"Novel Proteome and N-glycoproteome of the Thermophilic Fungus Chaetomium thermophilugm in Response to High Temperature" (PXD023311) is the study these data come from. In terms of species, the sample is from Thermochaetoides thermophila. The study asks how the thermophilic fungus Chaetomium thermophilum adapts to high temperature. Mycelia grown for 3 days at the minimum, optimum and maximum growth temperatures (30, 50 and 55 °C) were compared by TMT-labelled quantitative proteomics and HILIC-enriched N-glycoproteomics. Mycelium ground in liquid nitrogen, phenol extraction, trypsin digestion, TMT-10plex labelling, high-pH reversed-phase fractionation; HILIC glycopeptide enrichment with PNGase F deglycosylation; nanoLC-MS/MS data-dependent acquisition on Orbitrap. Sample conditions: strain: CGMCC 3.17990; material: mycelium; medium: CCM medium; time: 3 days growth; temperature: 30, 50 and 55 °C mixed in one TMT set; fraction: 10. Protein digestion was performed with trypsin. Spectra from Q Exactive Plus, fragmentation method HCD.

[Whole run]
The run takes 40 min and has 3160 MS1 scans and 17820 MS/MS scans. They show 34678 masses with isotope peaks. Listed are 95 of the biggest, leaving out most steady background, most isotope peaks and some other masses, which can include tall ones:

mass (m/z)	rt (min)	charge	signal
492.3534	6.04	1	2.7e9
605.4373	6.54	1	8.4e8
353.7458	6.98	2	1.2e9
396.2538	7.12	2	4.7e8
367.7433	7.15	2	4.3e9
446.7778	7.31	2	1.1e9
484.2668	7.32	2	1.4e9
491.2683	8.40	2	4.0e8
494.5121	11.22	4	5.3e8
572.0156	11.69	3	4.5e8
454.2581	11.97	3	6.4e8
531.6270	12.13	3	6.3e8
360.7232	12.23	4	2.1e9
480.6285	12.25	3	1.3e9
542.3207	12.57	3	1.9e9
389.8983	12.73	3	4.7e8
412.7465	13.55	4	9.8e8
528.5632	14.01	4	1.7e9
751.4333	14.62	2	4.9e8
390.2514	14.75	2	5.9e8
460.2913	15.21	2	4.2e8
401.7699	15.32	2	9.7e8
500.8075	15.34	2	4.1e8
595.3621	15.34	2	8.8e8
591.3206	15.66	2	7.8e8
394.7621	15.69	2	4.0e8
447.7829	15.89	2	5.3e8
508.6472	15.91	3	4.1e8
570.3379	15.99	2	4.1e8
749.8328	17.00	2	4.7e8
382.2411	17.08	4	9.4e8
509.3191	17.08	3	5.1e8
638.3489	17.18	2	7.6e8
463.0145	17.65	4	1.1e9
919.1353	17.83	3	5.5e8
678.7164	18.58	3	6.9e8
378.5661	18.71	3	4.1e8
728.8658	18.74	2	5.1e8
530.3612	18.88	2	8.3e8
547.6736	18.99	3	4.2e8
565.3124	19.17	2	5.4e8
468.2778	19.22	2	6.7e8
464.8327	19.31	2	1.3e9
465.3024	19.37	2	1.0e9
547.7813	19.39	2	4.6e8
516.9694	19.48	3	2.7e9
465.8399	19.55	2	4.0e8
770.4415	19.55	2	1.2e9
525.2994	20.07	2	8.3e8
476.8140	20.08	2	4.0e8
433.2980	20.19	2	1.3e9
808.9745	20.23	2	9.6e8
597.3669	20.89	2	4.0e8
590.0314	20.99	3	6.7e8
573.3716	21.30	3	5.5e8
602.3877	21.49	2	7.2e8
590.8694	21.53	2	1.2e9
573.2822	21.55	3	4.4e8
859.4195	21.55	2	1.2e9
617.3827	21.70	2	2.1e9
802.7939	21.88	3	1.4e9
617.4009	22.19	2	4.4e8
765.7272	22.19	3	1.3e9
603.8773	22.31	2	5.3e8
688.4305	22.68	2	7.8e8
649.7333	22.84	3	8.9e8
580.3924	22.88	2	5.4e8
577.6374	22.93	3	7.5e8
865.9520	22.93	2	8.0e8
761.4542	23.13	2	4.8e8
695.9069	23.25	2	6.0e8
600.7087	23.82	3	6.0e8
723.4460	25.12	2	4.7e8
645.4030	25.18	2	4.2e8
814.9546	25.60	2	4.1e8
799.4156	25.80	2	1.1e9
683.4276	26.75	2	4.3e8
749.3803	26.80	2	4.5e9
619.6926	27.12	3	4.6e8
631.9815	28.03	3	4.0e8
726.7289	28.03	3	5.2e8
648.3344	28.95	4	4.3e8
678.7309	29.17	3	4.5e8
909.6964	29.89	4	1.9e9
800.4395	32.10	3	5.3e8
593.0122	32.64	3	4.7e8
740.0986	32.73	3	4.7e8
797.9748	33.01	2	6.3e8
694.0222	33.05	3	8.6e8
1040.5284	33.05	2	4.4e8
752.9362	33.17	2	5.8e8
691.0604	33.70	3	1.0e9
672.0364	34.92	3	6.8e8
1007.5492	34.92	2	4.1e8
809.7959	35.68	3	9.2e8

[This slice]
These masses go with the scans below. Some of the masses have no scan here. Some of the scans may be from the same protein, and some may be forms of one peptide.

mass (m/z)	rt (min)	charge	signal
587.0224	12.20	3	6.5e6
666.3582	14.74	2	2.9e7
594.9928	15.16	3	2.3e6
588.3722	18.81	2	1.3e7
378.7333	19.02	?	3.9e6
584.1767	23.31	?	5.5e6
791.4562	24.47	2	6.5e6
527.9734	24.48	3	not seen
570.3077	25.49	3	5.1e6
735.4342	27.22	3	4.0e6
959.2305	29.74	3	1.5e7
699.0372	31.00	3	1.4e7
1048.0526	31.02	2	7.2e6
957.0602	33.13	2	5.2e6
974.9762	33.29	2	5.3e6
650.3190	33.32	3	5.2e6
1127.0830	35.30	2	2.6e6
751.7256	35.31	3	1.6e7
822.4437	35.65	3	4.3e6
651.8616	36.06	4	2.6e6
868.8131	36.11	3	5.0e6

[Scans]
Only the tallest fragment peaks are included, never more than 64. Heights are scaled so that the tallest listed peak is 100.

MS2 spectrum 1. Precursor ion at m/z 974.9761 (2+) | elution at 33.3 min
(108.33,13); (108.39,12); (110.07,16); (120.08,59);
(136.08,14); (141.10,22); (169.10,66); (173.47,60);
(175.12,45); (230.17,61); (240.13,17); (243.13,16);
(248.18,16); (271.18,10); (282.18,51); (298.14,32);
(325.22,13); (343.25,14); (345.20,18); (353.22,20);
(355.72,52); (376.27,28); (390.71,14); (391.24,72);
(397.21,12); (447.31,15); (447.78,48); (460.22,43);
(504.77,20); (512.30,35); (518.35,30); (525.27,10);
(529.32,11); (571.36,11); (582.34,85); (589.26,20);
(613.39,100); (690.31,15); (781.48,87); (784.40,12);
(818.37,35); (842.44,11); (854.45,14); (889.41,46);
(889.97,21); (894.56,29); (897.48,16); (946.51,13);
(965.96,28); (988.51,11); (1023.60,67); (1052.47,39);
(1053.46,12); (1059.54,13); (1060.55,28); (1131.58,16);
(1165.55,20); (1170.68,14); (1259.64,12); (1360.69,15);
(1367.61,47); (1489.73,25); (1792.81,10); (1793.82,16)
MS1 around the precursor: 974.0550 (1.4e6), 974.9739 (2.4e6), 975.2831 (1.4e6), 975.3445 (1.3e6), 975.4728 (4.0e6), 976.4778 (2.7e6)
Fragment annotation: 175.12 [y1 +R]; 582.34 [y4 +FFI]; 784.40 [y6 +SD]; 897.48 [y7 +L]; 1060.55 [y8 +Y]; 1131.58 [y9 +A]; 1259.64 [y10 +Q]; 1360.69 [y11 +T]; 1489.73 [y12 +E]; 345.20 [b1 +[TMT6plex]-D]; 460.22 [b2 +D]; 589.26 [b3 +E]; 690.31 [b4 +T]; 818.37 [b5 +Q]; 889.41 [b6 +A]; 1052.47 [b7 +Y]; 1165.55 [b8 +L]; 1367.61 [b10 +SD]; 271.18 [y2-NH3]; 965.96 [parent-H2O++]; 120.08 [Imm-F]; 136.08 [Imm-Y]; 230.17 [whole tag]
Leading candidate: [TMT6plex]-DDETQAYLSDFFIR
P(correct): 99%
From: Importin N-terminal domain-containing protein (CTHT_0036850, G0S7M4, Chaetomium thermophilum)

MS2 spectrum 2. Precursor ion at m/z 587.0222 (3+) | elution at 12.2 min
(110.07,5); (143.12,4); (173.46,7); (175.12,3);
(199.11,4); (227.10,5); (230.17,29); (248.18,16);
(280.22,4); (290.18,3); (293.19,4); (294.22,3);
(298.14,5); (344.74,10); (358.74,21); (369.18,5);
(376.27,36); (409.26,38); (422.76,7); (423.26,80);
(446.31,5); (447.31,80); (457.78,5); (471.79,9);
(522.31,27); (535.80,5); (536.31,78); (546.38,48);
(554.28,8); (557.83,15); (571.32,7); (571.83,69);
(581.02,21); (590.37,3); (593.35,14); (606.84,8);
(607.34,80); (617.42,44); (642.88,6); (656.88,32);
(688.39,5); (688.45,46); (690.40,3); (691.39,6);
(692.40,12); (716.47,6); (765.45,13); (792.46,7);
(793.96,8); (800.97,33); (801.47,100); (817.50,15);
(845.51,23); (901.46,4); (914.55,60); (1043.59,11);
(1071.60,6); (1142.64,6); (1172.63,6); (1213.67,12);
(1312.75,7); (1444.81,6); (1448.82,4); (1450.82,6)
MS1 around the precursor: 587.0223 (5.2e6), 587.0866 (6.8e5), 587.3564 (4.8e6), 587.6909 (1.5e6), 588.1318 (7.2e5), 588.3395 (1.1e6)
Fragment annotation: 376.27 [y1 +K[TMT6plex]]; 447.31 [y2 +A]; 546.38 [y3 +V]; 617.42 [y4 +A]; 688.45 [y5 +A]; 817.50 [y6 +E]; 914.55 [y7 +P]; 457.78 [y7++]; 1043.59 [y8 +E]; 1172.63 [y9 +E]; 294.22 [b1++ +[TMT6plex]-K[TMT6plex]]; 716.47 [b2 +E]; 358.74 [b2++]; 845.51 [b3 +E]; 423.26 [b3++]; 471.79 [b4++ +P]; 1071.60 [b5 +E]; 536.31 [b5++]; 1142.64 [b6 +A]; 571.83 [b6++]; 1213.67 [b7 +A]; 607.34 [b7++]; 1312.75 [b8 +V]; 656.88 [b8++]; 692.40 [b9++ +A]; 581.02 [parent-H2O+++]; 199.11 [internal EP-CO]; 227.10 [internal EP]; 298.14 [internal PEA]; 369.18 [internal PEAA]; 230.17 [whole tag]
Leading candidate: [TMT6plex]-K[TMT6plex]EEPEAAVAK[TMT6plex]
P(correct): 99%
From: RNA-binding protein rnp24-like protein (CTHT_0062810, G0SE82, Chaetomium thermophilum)

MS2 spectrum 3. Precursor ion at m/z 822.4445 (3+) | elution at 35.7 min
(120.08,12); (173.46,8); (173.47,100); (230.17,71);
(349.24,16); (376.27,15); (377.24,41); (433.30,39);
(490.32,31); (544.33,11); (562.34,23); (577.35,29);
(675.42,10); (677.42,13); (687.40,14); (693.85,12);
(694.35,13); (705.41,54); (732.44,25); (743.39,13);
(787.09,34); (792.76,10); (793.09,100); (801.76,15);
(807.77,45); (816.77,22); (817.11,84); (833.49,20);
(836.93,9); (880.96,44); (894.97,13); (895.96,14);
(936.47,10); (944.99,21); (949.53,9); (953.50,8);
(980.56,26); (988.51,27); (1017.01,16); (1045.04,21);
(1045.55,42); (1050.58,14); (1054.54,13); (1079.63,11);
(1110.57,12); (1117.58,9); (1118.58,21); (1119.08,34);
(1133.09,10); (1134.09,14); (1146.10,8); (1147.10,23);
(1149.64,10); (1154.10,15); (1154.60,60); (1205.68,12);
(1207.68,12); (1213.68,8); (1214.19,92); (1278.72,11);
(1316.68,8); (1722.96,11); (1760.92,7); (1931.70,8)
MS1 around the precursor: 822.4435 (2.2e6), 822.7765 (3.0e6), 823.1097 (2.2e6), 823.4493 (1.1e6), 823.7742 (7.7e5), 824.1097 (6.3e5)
Fragment annotation: -
Leading candidate: no confident match

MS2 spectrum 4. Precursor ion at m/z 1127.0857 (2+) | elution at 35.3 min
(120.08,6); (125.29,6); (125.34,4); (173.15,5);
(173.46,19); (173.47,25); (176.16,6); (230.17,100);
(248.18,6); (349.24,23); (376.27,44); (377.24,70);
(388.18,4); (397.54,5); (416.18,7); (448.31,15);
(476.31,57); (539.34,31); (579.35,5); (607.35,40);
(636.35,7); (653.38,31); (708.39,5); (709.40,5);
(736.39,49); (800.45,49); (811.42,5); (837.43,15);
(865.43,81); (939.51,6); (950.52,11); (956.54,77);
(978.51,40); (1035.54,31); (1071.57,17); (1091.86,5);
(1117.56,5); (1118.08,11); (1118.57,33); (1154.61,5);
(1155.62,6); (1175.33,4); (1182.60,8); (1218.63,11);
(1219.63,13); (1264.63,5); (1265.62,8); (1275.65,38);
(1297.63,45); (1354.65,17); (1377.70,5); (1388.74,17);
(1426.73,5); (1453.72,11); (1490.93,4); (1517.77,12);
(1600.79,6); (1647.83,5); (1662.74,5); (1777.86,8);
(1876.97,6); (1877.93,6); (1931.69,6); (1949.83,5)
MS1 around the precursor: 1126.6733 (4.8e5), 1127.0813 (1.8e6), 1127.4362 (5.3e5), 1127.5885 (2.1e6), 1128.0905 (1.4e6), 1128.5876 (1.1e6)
Fragment annotation: 376.27 [y1 +K[TMT6plex]]; 539.34 [y2 +Y]; 653.38 [y3 +N]; 800.45 [y4 +F]; 956.54 [y6 +GV]; 1071.57 [y7 +D]; 1218.63 [y8 +F]; 1275.65 [y9 +G]; 1388.74 [y10 +L]; 1777.86 [y13 +MEE]; 377.24 [b1 +[TMT6plex]-F]; 476.31 [b2 +V]; 607.35 [b3 +M]; 736.39 [b4 +E]; 865.43 [b5 +E]; 978.51 [b6 +L]; 1035.54 [b7 +G]; 1182.60 [b8 +F]; 1297.63 [b9 +D]; 1354.65 [b10 +G]; 1453.72 [b11 +V]; 1600.79 [b12 +F]; 636.35 [y3-NH3]; 939.51 [y6-NH3]; 349.24 [a1]; 448.31 [a2]; 579.35 [a3]; 708.39 [a4]; 837.43 [a5]; 950.52 [a6]; 1154.61 [a8]; 1118.08 [parent-H2O++]; 1118.57 [parent-NH3++]; 120.08 [Imm-F]; 230.17 [whole tag]; 1155.62 [a8 13C]; 1219.63 [y8 13C]
Leading candidate: [TMT6plex]-FVMEELGFDGVFNYK[TMT6plex]
P(correct): 99%
From: Dehydrogenase FUB6 (CTHT_0049510, G0SBA4, Chaetomium thermophilum)

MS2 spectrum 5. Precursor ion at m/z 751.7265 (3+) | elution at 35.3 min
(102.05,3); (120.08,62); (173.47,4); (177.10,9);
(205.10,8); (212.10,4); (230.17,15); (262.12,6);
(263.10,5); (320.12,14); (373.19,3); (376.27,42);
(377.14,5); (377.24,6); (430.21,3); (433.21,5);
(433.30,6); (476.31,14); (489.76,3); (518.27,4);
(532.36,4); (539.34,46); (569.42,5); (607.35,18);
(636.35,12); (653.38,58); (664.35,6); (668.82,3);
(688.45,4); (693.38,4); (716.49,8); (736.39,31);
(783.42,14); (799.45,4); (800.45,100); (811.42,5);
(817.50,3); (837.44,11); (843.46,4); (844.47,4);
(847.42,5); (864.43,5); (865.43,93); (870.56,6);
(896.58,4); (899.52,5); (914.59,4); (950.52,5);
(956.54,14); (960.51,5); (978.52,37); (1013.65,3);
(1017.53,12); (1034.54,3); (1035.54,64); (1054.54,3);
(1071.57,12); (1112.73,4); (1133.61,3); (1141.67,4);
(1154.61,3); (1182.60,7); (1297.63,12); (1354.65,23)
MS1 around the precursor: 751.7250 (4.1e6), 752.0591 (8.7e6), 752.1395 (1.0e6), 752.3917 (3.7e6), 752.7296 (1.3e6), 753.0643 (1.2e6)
Same neutral mass as scan 4, at another charge and at about the same time. Shared peaks include scan 4's b9, b10, y1, y2, y3, y4, y6 and y7.
Fragment annotation: 376.27 [y1 +K[TMT6plex]]; 539.34 [y2 +Y]; 653.38 [y3 +N]; 800.45 [y4 +F]; 899.52 [y5 +V]; 956.54 [y6 +G]; 1071.57 [y7 +D]; 377.24 [b1 +[TMT6plex]-F]; 476.31 [b2 +V]; 607.35 [b3 +M]; 736.39 [b4 +E]; 865.43 [b5 +E]; 978.52 [b6 +L]; 1035.54 [b7 +G]; 1182.60 [b8 +F]; 1297.63 [b9 +D]; 1354.65 [b10 +G]; 636.35 [y3-NH3]; 783.42 [y4-NH3]; 1054.54 [y7-NH3]; 847.42 [b5-H2O]; 960.51 [b6-H2O]; 1017.53 [b7-H2O]; 837.44 [a5]; 950.52 [a6]; 1154.61 [a8]; 177.10 [internal GF-CO]; 205.10 [internal GF]; 262.12 [internal FN]; 263.10 [internal FD]; 320.12 [internal GFD]; 377.14 [internal GFDG]; 433.21 [internal LGFD]; 102.05 [Imm-E]; 120.08 [Imm-F]; 230.17 [whole tag]
Leading candidate: [TMT6plex]-FVMEELGFDGVFNYK[TMT6plex]
P(correct): 99%
From: Dehydrogenase FUB6 (CTHT_0049510, G0SBA4, Chaetomium thermophilum)

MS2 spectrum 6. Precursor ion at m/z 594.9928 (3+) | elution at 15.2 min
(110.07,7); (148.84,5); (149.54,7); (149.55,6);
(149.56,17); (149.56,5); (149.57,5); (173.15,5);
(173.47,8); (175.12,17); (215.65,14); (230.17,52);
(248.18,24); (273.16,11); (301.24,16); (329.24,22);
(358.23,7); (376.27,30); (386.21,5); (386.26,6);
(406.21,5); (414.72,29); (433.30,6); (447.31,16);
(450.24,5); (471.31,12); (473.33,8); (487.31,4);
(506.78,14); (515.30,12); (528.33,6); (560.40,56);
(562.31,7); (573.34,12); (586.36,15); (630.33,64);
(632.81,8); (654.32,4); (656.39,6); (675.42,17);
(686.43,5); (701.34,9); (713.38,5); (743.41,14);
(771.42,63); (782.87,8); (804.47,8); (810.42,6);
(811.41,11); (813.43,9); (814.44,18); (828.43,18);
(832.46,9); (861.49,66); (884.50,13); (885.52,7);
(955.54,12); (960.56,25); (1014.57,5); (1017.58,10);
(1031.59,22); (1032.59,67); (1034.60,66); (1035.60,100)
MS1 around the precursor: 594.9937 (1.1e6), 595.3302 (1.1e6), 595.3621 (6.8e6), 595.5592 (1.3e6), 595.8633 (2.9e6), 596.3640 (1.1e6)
Fragment annotation: 175.12 [y1 +R]; 215.65 [y3++ +VR]; 273.16 [y4++ +D]; 828.43 [y7 +PAD]; 414.72 [y7++]; 450.24 [y8++ +A]; 506.78 [y9++ +L]; 713.38 [y13++]; 358.23 [b1 +[TMT6plex]-Q]; 471.31 [b2 +L]; 528.33 [b3 +G]; 656.39 [b4 +Q]; 771.42 [b5 +D]; 884.50 [b6 +L]; 955.54 [b7 +A]; 810.42 [y7-H2O]; 811.41 [y7-NH3]; 406.21 [y7-NH3++]; 654.32 [internal PADDVR]; 230.17 [whole tag]
Leading candidate: [TMT6plex]-QLGQDLAPADDVRR
P(correct): 99%
From: asparagine--tRNA ligase (CTHT_0017050, G0S2F5, Chaetomium thermophilum)
Probably mixed in: [TMT6plex]-VGEDIAK[TMT6plex], charge 2, m/z 595.36; its peaks: 376.27 [y1]; 386.26 [b2]; 447.31 [y2]; 515.30 [b3]; 560.40 [y3]; 630.33 [b4]; 675.42 [y4]; 743.41 [b5]; 804.47 [y5]; 861.49 [y6]

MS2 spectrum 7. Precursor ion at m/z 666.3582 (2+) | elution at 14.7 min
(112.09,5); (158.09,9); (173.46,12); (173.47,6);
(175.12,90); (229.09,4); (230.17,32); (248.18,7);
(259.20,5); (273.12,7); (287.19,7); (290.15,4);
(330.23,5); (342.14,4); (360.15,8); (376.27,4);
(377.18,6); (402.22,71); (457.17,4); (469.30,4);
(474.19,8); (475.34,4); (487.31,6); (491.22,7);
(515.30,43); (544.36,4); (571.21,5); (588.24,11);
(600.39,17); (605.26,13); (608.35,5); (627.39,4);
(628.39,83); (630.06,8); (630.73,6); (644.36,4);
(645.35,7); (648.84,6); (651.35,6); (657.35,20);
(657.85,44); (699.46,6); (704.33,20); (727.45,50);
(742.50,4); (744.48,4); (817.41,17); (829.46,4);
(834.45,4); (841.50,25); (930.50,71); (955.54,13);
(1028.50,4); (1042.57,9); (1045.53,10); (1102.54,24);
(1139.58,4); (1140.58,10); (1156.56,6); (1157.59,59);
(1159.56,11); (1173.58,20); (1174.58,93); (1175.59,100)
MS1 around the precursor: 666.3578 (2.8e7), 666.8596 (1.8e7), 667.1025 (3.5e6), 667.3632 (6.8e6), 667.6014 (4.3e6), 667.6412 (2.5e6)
Fragment annotation: 175.12 [y1 +R]; 290.15 [y2 +D]; 377.18 [y3 +S]; 491.22 [y4 +N]; 605.26 [y5 +N]; 704.33 [y6 +V]; 817.41 [y7 +I]; 930.50 [y8 +L]; 1045.53 [y9 +D]; 287.19 [b1 +[TMT6plex]-G]; 402.22 [b2 +D]; 515.30 [b3 +L]; 628.39 [b4 +I]; 727.45 [b5 +V]; 841.50 [b6 +N]; 955.54 [b7 +N]; 1042.57 [b8 +S]; 1157.59 [b9 +D]; 158.09 [y1-NH3]; 273.12 [y2-NH3]; 360.15 [y3-NH3]; 474.19 [y4-NH3]; 588.24 [y5-NH3]; 1028.50 [y9-NH3]; 1139.58 [b9-H2O]; 1140.58 [b9-NH3]; 259.20 [a1]; 487.31 [a3]; 600.39 [a4]; 699.46 [a5]; 657.35 [parent-H2O++]; 657.85 [parent-NH3++]; 229.09 [internal NN]; 112.09 [Imm-R-NH3]; 230.17 [whole tag]
Leading candidate: [TMT6plex]-GDLIVNNSDR
P(correct): 99%
From: Importin N-terminal domain-containing protein (CTHT_0036850, G0S7M4, Chaetomium thermophilum)

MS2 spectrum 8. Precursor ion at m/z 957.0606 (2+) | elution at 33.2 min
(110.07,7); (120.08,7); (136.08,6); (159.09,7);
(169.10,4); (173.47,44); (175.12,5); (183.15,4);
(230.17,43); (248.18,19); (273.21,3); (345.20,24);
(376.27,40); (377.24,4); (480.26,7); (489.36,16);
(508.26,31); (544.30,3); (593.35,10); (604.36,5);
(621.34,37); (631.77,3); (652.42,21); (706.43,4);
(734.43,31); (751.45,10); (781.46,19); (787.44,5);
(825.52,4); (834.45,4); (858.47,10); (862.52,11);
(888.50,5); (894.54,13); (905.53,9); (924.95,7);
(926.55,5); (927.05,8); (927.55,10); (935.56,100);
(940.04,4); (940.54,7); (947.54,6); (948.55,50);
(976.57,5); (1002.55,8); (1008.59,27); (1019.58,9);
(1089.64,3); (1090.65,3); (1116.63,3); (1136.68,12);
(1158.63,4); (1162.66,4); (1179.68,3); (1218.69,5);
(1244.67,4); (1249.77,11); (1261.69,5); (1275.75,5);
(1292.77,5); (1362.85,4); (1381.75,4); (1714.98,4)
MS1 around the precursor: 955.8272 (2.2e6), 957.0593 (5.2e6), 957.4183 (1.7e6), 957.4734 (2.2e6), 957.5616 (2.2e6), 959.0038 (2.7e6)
Fragment annotation: -
Leading candidate: no confident match

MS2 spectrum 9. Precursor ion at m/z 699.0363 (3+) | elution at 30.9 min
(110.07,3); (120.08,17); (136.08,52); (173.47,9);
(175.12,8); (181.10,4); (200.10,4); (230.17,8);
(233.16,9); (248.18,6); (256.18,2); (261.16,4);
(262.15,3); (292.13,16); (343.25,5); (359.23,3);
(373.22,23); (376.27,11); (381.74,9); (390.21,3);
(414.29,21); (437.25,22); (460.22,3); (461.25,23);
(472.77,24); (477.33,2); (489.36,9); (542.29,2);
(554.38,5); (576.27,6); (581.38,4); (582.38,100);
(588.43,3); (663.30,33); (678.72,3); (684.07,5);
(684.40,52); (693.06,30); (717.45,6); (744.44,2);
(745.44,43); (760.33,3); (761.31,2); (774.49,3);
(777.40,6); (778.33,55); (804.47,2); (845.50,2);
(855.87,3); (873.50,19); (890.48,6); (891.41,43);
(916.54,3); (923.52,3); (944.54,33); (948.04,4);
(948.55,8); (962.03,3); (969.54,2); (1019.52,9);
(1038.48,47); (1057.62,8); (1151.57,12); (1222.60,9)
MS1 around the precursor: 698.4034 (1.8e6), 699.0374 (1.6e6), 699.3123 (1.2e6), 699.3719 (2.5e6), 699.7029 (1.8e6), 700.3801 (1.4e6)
Fragment annotation: 175.12 [y1 +R]; 262.15 [y2 +S]; 390.21 [y3 +Q]; 461.25 [y4 +A]; 576.27 [y5 +D]; 663.30 [y6 +S]; 778.33 [y7 +D]; 891.41 [y8 +I]; 1038.48 [y9 +F]; 1151.57 [y10 +L]; 1222.60 [y11 +A]; 343.25 [b1 +[TMT6plex]-L]; 414.29 [b2 +A]; 582.38 [b4 +PA]; 745.44 [b5 +Y]; 873.50 [b6 +Q]; 944.54 [b7 +A]; 1057.62 [b8 +L]; 760.33 [y7-H2O]; 761.31 [y7-NH3]; 554.38 [a4]; 717.45 [a5]; 845.50 [a6]; 916.54 [a7]; 200.10 [internal QA]; 233.16 [internal LF-CO]; 261.16 [internal LF]; 292.13 [internal YQ]; 460.22 [internal PAYQ]; 120.08 [Imm-F]; 136.08 [Imm-Y]; 230.17 [whole tag]
Leading candidate: [TMT6plex]-LAPAYQALFIDSDAQSR
P(correct): 99%
From: Importin N-terminal domain-containing protein (CTHT_0036850, G0S7M4, Chaetomium thermophilum)

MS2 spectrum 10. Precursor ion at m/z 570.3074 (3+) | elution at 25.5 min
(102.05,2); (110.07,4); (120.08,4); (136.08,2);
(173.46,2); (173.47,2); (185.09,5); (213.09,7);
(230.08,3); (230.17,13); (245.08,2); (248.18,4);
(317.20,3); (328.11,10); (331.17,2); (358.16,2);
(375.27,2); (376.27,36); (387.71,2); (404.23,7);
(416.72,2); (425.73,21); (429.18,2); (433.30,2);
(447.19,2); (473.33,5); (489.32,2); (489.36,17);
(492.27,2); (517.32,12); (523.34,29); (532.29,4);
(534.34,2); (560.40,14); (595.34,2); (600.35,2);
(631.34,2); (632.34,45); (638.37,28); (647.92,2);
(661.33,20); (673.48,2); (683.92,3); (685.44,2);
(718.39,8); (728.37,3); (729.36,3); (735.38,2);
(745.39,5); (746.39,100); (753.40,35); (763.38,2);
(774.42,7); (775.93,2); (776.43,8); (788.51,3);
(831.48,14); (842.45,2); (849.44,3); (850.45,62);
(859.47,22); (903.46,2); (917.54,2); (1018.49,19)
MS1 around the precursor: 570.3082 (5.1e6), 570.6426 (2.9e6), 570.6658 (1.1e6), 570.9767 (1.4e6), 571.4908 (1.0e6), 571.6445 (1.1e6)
Fragment annotation: 376.27 [y1 +K[TMT6plex]]; 523.34 [y2 +F]; 638.37 [y3 +D]; 753.40 [y4 +D]; 850.45 [y5 +P]; 425.73 [y5++]; 317.20 [b1 +[TMT6plex]-S]; 404.23 [b2 +S]; 517.32 [b3 +L]; 632.34 [b4 +D]; 746.39 [b5 +N]; 859.47 [b6 +L]; 735.38 [y4-H2O]; 416.72 [y5-H2O++]; 728.37 [b5-H2O]; 729.36 [b5-NH3]; 842.45 [b6-NH3]; 489.32 [a3]; 718.39 [a5]; 831.48 [a6]; 185.09 [internal PD-CO]; 213.09 [internal PD]; 230.08 [internal DN]; 328.11 [internal PDD]; 120.08 [Imm-F]; 230.17 [whole tag]
Leading candidate: [TMT6plex]-SSLDNLPDDFK[TMT6plex]
P(correct): 99%
From: Uncharacterized protein (CTHT_0010990, G0S0R7, Chaetomium thermophilum)

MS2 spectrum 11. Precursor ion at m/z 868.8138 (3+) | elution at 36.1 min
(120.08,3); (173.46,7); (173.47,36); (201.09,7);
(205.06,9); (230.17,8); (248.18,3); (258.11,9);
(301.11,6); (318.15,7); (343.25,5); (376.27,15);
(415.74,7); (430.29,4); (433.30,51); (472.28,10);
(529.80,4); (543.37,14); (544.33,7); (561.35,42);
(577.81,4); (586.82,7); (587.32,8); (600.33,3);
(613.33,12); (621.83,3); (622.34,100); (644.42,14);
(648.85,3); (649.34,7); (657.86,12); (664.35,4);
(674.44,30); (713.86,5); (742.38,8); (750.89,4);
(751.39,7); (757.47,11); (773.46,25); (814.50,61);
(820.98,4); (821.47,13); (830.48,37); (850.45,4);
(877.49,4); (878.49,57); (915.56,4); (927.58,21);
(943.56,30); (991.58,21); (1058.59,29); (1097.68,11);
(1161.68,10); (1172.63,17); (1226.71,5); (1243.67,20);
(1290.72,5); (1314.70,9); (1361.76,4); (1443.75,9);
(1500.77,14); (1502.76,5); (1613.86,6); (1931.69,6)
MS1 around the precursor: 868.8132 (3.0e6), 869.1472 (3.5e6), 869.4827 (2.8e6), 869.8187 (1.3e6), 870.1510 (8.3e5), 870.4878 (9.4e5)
Fragment annotation: 376.27 [y1 +K[TMT6plex]]; 433.30 [y2 +G]; 561.35 [y3 +Q]; 674.44 [y4 +L]; 821.47 [y5 +M[Oxidation]]; 878.49 [y6 +G]; 991.58 [y7 +I]; 1161.68 [y9 +GL]; 1290.72 [y10 +E]; 1361.76 [y11 +A]; 343.25 [b1 +[TMT6plex]-L]; 430.29 [b2 +S]; 543.37 [b3 +I]; 644.42 [b4 +T]; 773.46 [b5 +E]; 830.48 [b6 +G]; 943.56 [b7 +I]; 1058.59 [b8 +D]; 1172.63 [b9 +N]; 1243.67 [b10 +A]; 1314.70 [b11 +A]; 1443.75 [b12 +E]; 1500.77 [b13 +G]; 1613.86 [b14 +L]; 544.33 [y3-NH3]; 757.47 [y5-CH4SO]; 814.50 [y6-CH4SO]; 927.58 [y7-CH4SO]; 1097.68 [y9-CH4SO]; 201.09 [internal AE]; 205.06 [internal GM[Oxidation]]; 258.11 [internal AEG]; 301.11 [internal DNA]; 318.15 [internal IGM[Oxidation]]; 230.17 [whole tag]
Leading candidate: [TMT6plex]-LSITEGIDNAAEGLIGM[Oxidation]LQGK[TMT6plex]
P(correct): 99%
From: Dehydrogenase FUB6 (CTHT_0049510, G0SBA4, Chaetomium thermophilum)

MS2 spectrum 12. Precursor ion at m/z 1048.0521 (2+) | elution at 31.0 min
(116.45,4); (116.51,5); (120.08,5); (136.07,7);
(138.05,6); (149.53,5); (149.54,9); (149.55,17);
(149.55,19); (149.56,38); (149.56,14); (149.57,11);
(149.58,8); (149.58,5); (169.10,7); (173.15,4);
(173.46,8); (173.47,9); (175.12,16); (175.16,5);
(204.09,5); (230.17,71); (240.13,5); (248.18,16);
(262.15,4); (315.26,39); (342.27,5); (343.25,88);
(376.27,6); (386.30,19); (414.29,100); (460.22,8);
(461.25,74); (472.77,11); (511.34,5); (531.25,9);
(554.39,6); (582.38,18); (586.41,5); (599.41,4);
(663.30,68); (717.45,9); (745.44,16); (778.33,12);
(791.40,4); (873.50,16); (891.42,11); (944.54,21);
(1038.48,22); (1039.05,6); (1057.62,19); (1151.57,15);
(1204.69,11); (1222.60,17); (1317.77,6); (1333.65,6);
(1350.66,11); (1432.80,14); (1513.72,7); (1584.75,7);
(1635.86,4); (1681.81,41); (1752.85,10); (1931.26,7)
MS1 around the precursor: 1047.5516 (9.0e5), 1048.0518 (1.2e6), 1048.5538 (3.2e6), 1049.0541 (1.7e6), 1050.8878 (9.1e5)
Same neutral mass as scan 9, in a different charge state and at about the same time. Shared peaks include that scan's y2, y4, y6, y7, y8, y9, y10 and y11.
Fragment annotation: 175.12 [y1 +R]; 262.15 [y2 +S]; 461.25 [y4 +AQ]; 663.30 [y6 +SD]; 778.33 [y7 +D]; 891.42 [y8 +I]; 1038.48 [y9 +F]; 1151.57 [y10 +L]; 1222.60 [y11 +A]; 1350.66 [y12 +Q]; 1513.72 [y13 +Y]; 1584.75 [y14 +A]; 1681.81 [y15 +P]; 1752.85 [y16 +A]; 343.25 [b1 +[TMT6plex]-L]; 414.29 [b2 +A]; 511.34 [b3 +P]; 582.38 [b4 +A]; 745.44 [b5 +Y]; 873.50 [b6 +Q]; 944.54 [b7 +A]; 1057.62 [b8 +L]; 1204.69 [b9 +F]; 1317.77 [b10 +I]; 1432.80 [b11 +D]; 1333.65 [y12-NH3]; 315.26 [a1]; 386.30 [a2]; 554.39 [a4]; 717.45 [a5]; 1039.05 [parent-H2O++]; 169.10 [internal AP]; 240.13 [internal APA]; 460.22 [internal PAYQ]; 531.25 [internal PAYQA]; 120.08 [Imm-F]; 136.07 [Imm-Y]; 230.17 [whole tag]
Leading candidate: [TMT6plex]-LAPAYQALFIDSDAQSR
P(correct): 99%
From: Importin N-terminal domain-containing protein (CTHT_0036850, G0S7M4, Chaetomium thermophilum)

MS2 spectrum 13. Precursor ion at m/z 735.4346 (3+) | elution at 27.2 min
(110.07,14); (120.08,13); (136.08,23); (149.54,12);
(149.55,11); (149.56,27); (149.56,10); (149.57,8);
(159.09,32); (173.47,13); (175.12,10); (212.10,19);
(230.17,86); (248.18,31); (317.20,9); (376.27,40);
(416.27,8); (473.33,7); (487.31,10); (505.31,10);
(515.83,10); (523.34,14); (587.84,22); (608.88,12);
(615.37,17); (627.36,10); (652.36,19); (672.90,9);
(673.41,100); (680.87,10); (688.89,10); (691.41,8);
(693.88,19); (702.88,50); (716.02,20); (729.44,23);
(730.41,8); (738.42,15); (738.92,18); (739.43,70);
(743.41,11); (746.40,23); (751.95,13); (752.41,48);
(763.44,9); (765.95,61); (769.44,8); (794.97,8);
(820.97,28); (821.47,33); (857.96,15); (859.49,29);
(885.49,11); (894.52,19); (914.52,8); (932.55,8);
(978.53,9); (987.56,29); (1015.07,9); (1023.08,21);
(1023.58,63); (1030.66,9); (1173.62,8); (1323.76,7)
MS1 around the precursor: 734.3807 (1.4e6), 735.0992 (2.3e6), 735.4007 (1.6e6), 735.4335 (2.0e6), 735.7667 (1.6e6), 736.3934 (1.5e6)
Fragment annotation: 376.27 [y1 +K[TMT6plex]]; 505.31 [y2 +E]; 673.41 [y4 +PA]; 1030.66 [y5 +K[TMT6plex]]; 515.83 [y5++]; 608.88 [y6++ +W]; 672.90 [y7++ +Q]; 794.97 [y9++ +ML]; 894.52 [y11++ +AQ]; 317.20 [b1 +[TMT6plex]-S]; 416.27 [b2 +V]; 487.31 [b3 +A]; 615.37 [b4 +Q]; 746.40 [b5 +M]; 859.49 [b6 +L]; 987.56 [b7 +Q]; 1173.62 [b8 +W]; 765.95 [b9++ +K[TMT6plex]]; 914.52 [b12++ +PAE]; 159.09 [Imm-W]; 230.17 [whole tag]
Leading candidate: [TMT6plex]-SVAQMLQWK[TMT6plex]PAEK[TMT6plex] at M+1
P(correct): 99%
From: asparagine--tRNA ligase (CTHT_0017050, G0S2F5, Chaetomium thermophilum)

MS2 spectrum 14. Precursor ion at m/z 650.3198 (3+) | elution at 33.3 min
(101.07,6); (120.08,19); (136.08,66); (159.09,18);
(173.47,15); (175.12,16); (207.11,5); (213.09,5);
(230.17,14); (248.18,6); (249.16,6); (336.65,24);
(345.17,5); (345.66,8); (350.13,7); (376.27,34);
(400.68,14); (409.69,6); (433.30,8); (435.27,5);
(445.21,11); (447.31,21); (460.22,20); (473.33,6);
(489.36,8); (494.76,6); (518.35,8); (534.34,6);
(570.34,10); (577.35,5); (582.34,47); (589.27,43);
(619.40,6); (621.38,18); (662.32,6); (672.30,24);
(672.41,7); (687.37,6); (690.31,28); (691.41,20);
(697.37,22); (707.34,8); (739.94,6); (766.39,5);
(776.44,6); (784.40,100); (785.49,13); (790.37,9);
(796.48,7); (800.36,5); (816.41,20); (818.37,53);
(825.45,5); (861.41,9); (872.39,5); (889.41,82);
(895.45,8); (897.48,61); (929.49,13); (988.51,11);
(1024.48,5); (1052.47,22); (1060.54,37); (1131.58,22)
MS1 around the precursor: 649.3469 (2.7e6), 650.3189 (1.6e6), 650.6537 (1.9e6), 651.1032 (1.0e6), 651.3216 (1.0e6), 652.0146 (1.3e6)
The same neutral mass as scan 1, in a different charge state and at about the same time. The peaks in common include that scan's b6, b7, y1, y4, y6, y7, y8 and y9.
Fragment annotation: 175.12 [y1 +R]; 435.27 [y3 +FI]; 582.34 [y4 +F]; 697.37 [y5 +D]; 784.40 [y6 +S]; 897.48 [y7 +L]; 1060.54 [y8 +Y]; 1131.58 [y9 +A]; 460.22 [b2 +[TMT6plex]-DD]; 589.27 [b3 +E]; 690.31 [b4 +T]; 818.37 [b5 +Q]; 889.41 [b6 +A]; 1052.47 [b7 +Y]; 672.30 [b4-H2O]; 800.36 [b5-H2O]; 872.39 [b6-NH3]; 662.32 [a4]; 790.37 [a5]; 861.41 [a6]; 1024.48 [a7]; 350.13 [internal SDF]; 101.07 [Imm-Q]; 120.08 [Imm-F]; 136.08 [Imm-Y]; 230.17 [whole tag]
Leading candidate: [TMT6plex]-DDETQAYLSDFFIR
P(correct): 99%
From: Importin N-terminal domain-containing protein (CTHT_0036850, G0S7M4, Chaetomium thermophilum)

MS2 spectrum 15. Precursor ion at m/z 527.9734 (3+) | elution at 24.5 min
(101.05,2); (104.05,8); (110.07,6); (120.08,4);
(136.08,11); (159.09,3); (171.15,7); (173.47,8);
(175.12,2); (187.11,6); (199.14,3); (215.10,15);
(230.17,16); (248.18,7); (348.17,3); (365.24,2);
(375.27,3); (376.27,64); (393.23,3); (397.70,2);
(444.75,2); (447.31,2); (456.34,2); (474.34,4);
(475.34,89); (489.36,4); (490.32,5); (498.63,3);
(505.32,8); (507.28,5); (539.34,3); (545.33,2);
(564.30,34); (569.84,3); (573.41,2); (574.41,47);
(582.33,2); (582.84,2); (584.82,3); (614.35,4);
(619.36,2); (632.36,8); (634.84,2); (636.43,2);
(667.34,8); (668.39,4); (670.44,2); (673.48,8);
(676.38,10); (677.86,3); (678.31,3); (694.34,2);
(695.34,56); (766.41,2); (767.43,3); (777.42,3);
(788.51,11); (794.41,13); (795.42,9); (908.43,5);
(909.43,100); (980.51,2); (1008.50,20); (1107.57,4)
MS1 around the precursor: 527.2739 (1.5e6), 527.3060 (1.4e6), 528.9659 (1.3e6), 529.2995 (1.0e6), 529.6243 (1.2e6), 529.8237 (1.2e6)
Fragment annotation: 376.27 [y1 +K[TMT6plex]]; 475.34 [y2 +V]; 574.41 [y3 +V]; 673.48 [y4 +V]; 788.51 [y5 +D]; 393.23 [b1 +[TMT6plex]-Y]; 507.28 [b2 +N]; 564.30 [b3 +G]; 695.34 [b4 +M]; 794.41 [b5 +V]; 909.43 [b6 +D]; 1008.50 [b7 +V]; 1107.57 [b8 +V]; 678.31 [b4-NH3]; 365.24 [a1]; 667.34 [a4]; 766.41 [a5]; 980.51 [a7]; 171.15 [internal VV-CO]; 187.11 [internal VD-CO]; 199.14 [internal VV]; 215.10 [internal VD]; 104.05 [Imm-M]; 136.08 [Imm-Y]; 230.17 [whole tag]
Leading candidate: [TMT6plex]-YNGMVDVVVK[TMT6plex]
P(correct): 99%
From: Putative mitochondrial 2-oxodicarboxylate carrier protein (CTHT_0042330, G0SAH7, Chaetomium thermophilum)

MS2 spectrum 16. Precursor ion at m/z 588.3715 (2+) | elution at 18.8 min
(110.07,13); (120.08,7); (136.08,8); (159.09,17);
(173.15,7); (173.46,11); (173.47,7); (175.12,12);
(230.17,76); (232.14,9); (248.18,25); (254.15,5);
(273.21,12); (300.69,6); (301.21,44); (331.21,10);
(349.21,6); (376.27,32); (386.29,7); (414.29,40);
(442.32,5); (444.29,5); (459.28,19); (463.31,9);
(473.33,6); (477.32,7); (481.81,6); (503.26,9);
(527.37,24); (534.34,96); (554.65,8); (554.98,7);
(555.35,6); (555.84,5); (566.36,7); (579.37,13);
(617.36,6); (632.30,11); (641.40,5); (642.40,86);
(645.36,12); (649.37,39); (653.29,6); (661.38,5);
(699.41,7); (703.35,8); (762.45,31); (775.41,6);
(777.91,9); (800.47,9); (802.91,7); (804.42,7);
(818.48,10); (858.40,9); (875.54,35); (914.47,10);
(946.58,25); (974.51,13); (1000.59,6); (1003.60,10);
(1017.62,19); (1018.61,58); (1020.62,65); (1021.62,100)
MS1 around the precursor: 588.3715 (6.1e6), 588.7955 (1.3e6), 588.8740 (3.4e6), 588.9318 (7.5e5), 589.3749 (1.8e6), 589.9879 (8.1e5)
Fragment annotation: 376.27 [y1 +K[TMT6plex]]; 477.32 [y2 +T]; 534.34 [y3 +G]; 649.37 [y4 +D]; 762.45 [y5 +L]; 875.54 [y6 +L]; 301.21 [b1 +[TMT6plex]-A]; 414.29 [b2 +L]; 527.37 [b3 +L]; 642.40 [b4 +D]; 800.47 [b6 +GT]; 273.21 [a1]; 386.29 [a2]; 579.37 [parent-H2O++]; 230.17 [whole tag]
Leading candidate: [TMT6plex]-ALLDGTK[TMT6plex]
P(correct): 99%
From: 6,7-dimethyl-8-ribityllumazine synthase (CTHT_0010210, G0S0J2, Chaetomium thermophilum)

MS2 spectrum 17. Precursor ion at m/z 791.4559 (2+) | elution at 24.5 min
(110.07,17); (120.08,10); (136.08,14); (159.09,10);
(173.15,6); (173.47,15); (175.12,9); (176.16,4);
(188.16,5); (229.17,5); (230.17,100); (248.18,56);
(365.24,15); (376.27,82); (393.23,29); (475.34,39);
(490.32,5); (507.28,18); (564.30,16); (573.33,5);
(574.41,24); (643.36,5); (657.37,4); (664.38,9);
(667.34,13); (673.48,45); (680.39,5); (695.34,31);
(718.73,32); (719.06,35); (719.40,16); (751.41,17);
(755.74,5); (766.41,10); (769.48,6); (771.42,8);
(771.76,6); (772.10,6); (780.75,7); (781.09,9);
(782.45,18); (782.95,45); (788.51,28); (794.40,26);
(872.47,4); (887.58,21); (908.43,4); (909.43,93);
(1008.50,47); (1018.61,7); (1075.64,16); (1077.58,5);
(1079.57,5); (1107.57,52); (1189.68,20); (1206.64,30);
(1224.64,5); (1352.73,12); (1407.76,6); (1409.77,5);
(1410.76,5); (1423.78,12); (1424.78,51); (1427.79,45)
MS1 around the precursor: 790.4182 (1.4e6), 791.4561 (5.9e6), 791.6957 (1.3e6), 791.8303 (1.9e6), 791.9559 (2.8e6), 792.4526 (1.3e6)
Same neutral mass as scan 15, in a different charge state and at about the same time. Shared peaks include scan 15's b6, b7, b8, y1, y2, y3, y4 and y5.
Fragment annotation: 376.27 [y1 +K[TMT6plex]]; 475.34 [y2 +V]; 574.41 [y3 +V]; 673.48 [y4 +V]; 788.51 [y5 +D]; 887.58 [y6 +V]; 1018.61 [y7 +M]; 1075.64 [y8 +G]; 1189.68 [y9 +N]; 393.23 [b1 +[TMT6plex]-Y]; 507.28 [b2 +N]; 564.30 [b3 +G]; 695.34 [b4 +M]; 794.40 [b5 +V]; 909.43 [b6 +D]; 1008.50 [b7 +V]; 1107.57 [b8 +V]; 1206.64 [b9 +V]; 365.24 [a1]; 667.34 [a4]; 766.41 [a5]; 1079.57 [a8]; 782.45 [parent-H2O++]; 782.95 [parent-NH3++]; 136.08 [Imm-Y]; 230.17 [whole tag]
Leading candidate: [TMT6plex]-YNGMVDVVVK[TMT6plex]
P(correct): 99%
From: Putative mitochondrial 2-oxodicarboxylate carrier protein (CTHT_0042330, G0SAH7, Chaetomium thermophilum)

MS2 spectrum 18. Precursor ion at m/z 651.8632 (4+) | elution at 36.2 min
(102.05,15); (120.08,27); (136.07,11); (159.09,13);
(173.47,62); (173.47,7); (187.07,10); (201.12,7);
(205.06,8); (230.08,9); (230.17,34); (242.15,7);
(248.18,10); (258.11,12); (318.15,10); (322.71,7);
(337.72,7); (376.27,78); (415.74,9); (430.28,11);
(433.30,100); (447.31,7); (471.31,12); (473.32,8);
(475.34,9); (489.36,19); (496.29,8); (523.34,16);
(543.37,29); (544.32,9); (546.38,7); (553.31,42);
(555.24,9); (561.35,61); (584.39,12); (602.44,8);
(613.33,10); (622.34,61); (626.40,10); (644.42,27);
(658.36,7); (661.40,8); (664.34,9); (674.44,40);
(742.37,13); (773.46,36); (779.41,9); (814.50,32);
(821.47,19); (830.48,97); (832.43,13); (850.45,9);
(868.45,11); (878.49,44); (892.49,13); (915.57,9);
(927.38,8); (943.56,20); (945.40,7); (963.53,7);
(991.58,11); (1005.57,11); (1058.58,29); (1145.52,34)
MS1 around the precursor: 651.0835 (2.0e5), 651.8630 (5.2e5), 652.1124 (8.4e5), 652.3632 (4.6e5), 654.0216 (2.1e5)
Same neutral mass as scan 11, in a different charge state and at about the same time. Recurring here: scan 11's b8, y1, y2, y3, y4, y5, y6 and y7.
Fragment annotation: 376.27 [y1 +K[TMT6plex]]; 433.30 [y2 +G]; 561.35 [y3 +Q]; 674.44 [y4 +L]; 337.72 [y4++]; 821.47 [y5 +M[Oxidation]]; 878.49 [y6 +G]; 991.58 [y7 +I]; 496.29 [y7++]; 430.28 [b2 +[TMT6plex]-LS]; 543.37 [b3 +I]; 644.42 [b4 +T]; 773.46 [b5 +E]; 830.48 [b6 +G]; 943.56 [b7 +I]; 1058.58 [b8 +D]; 544.32 [y3-NH3]; 814.50 [y6-CH4SO]; 626.40 [b4-H2O]; 915.57 [a7]; 187.07 [internal EG]; 201.12 [internal SI]; 205.06 [internal GM[Oxidation]]; 230.08 [internal DN]; 242.15 [internal LQ]; 258.11 [internal AEG]; 318.15 [internal IGM[Oxidation]]; 102.05 [Imm-E]; 230.17 [whole tag]
Leading candidate: [TMT6plex]-LSITEGIDNAAEGLIGM[Oxidation]LQGK[TMT6plex]
P(correct): 99%
From: Dehydrogenase FUB6 (CTHT_0049510, G0SBA4, Chaetomium thermophilum)
Probably mixed in: [TMT6plex]-SAEFVSIPPVPTDLFLDAVK[TMT6plex], charge 4, m/z 651.62; its peaks: 475.34 [y2]; 546.38 [y3]; 661.40 [y4]; 664.34 [b4]; 850.45 [b6]; 963.53 [b7]

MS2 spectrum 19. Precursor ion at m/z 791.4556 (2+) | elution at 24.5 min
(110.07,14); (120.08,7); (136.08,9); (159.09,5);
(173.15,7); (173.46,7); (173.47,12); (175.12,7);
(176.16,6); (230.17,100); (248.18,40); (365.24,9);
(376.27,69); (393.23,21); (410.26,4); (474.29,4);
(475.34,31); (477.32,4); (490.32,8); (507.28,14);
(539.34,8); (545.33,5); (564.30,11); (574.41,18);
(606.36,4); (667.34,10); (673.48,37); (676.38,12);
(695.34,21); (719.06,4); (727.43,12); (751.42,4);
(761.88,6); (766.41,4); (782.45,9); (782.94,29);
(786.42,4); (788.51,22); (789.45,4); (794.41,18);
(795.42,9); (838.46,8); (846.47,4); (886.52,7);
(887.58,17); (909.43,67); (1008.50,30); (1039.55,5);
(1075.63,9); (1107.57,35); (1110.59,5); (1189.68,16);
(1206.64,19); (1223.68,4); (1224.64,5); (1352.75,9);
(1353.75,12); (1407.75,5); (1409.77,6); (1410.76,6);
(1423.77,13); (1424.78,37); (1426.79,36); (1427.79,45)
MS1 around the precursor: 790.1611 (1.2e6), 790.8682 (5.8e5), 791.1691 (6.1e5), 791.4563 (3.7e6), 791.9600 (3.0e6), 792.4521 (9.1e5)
Same precursor as scan 17 and at about the same time. Recurring here: that scan's y1, y2, y3, y4, y5, y6, y8 and y9.
Fragment annotation: 376.27 [y1 +K[TMT6plex]]; 475.34 [y2 +V]; 574.41 [y3 +V]; 673.48 [y4 +V]; 788.51 [y5 +D]; 887.58 [y6 +V]; 1075.63 [y8 +GM]; 1189.68 [y9 +N]; 393.23 [b1 +[TMT6plex]-Y]; 507.28 [b2 +N]; 564.30 [b3 +G]; 695.34 [b4 +M]; 794.41 [b5 +V]; 909.43 [b6 +D]; 1008.50 [b7 +V]; 1107.57 [b8 +V]; 1206.64 [b9 +V]; 365.24 [a1]; 667.34 [a4]; 766.41 [a5]; 782.45 [parent-H2O++]; 782.94 [parent-NH3++]; 136.08 [Imm-Y]; 230.17 [whole tag]
Leading candidate: [TMT6plex]-YNGMVDVVVK[TMT6plex]
P(correct): 99%
From: Putative mitochondrial 2-oxodicarboxylate carrier protein (CTHT_0042330, G0SAH7, Chaetomium thermophilum)

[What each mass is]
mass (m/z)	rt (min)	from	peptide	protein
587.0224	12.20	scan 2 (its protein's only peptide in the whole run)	[TMT6plex]-K[TMT6plex]EEPEAAVAK[TMT6plex]	RNA-binding protein rnp24-like protein (G0SE82) (rests on one peptide)
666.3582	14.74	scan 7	[TMT6plex]-GDLIVNNSDR	Importin N-terminal domain-containing protein (G0S7M4)
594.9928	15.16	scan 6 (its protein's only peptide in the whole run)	[TMT6plex]-QLGQDLAPADDVRR	asparagine--tRNA ligase (G0S2F5) (rests on one peptide)
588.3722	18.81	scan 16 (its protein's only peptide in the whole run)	[TMT6plex]-ALLDGTK[TMT6plex]	6,7-dimethyl-8-ribityllumazine synthase (G0S0J2) (rests on one peptide)
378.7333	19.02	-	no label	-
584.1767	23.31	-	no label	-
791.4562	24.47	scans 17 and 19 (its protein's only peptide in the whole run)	[TMT6plex]-YNGMVDVVVK[TMT6plex]	Putative mitochondrial 2-oxodicarboxylate carrier protein (G0SAH7) (rests on one peptide)
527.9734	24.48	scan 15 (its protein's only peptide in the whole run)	[TMT6plex]-YNGMVDVVVK[TMT6plex]	Putative mitochondrial 2-oxodicarboxylate carrier protein (G0SAH7) (rests on one peptide)
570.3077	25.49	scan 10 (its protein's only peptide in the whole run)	[TMT6plex]-SSLDNLPDDFK[TMT6plex]	Uncharacterized protein (G0S0R7) (rests on one peptide)
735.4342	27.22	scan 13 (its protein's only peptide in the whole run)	[TMT6plex]-SVAQMLQWK[TMT6plex]PAEK[TMT6plex] at M+1	asparagine--tRNA ligase (G0S2F5) (rests on one peptide)
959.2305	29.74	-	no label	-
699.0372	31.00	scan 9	[TMT6plex]-LAPAYQALFIDSDAQSR	Importin N-terminal domain-containing protein (G0S7M4)
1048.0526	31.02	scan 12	[TMT6plex]-LAPAYQALFIDSDAQSR	Importin N-terminal domain-containing protein (G0S7M4)
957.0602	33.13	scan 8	no label	-
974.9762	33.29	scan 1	[TMT6plex]-DDETQAYLSDFFIR	Importin N-terminal domain-containing protein (G0S7M4)
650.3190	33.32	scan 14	[TMT6plex]-DDETQAYLSDFFIR	Importin N-terminal domain-containing protein (G0S7M4)
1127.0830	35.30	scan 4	[TMT6plex]-FVMEELGFDGVFNYK[TMT6plex]	Dehydrogenase FUB6 (G0SBA4)
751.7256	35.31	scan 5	[TMT6plex]-FVMEELGFDGVFNYK[TMT6plex]	Dehydrogenase FUB6 (G0SBA4)
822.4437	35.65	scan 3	no label	-
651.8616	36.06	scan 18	[TMT6plex]-LSITEGIDNAAEGLIGM[Oxidation]LQGK[TMT6plex]	Dehydrogenase FUB6 (G0SBA4)
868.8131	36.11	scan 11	[TMT6plex]-LSITEGIDNAAEGLIGM[Oxidation]LQGK[TMT6plex]	Dehydrogenase FUB6 (G0SBA4)

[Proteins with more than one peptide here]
- Scans 1, 7, 9, 12 and 14: 3 peptides of Importin N-terminal domain-containing protein (CTHT_0036850, G0S7M4, Chaetomium thermophilum). These scans cover residues 294-310, 880-889 and 984-997 of its 1027 residues.
- Scans 4, 5, 11 and 18: 2 peptides of Dehydrogenase FUB6 (CTHT_0049510, G0SBA4, Chaetomium thermophilum). These scans cover residues 204-218 and 326-346 of its 359 residues.
- Scans 6 and 13: 2 peptides of asparagine--tRNA ligase (CTHT_0017050, G0S2F5, Chaetomium thermophilum). These scans cover residues 34-46 and 317-330 of its 513 residues.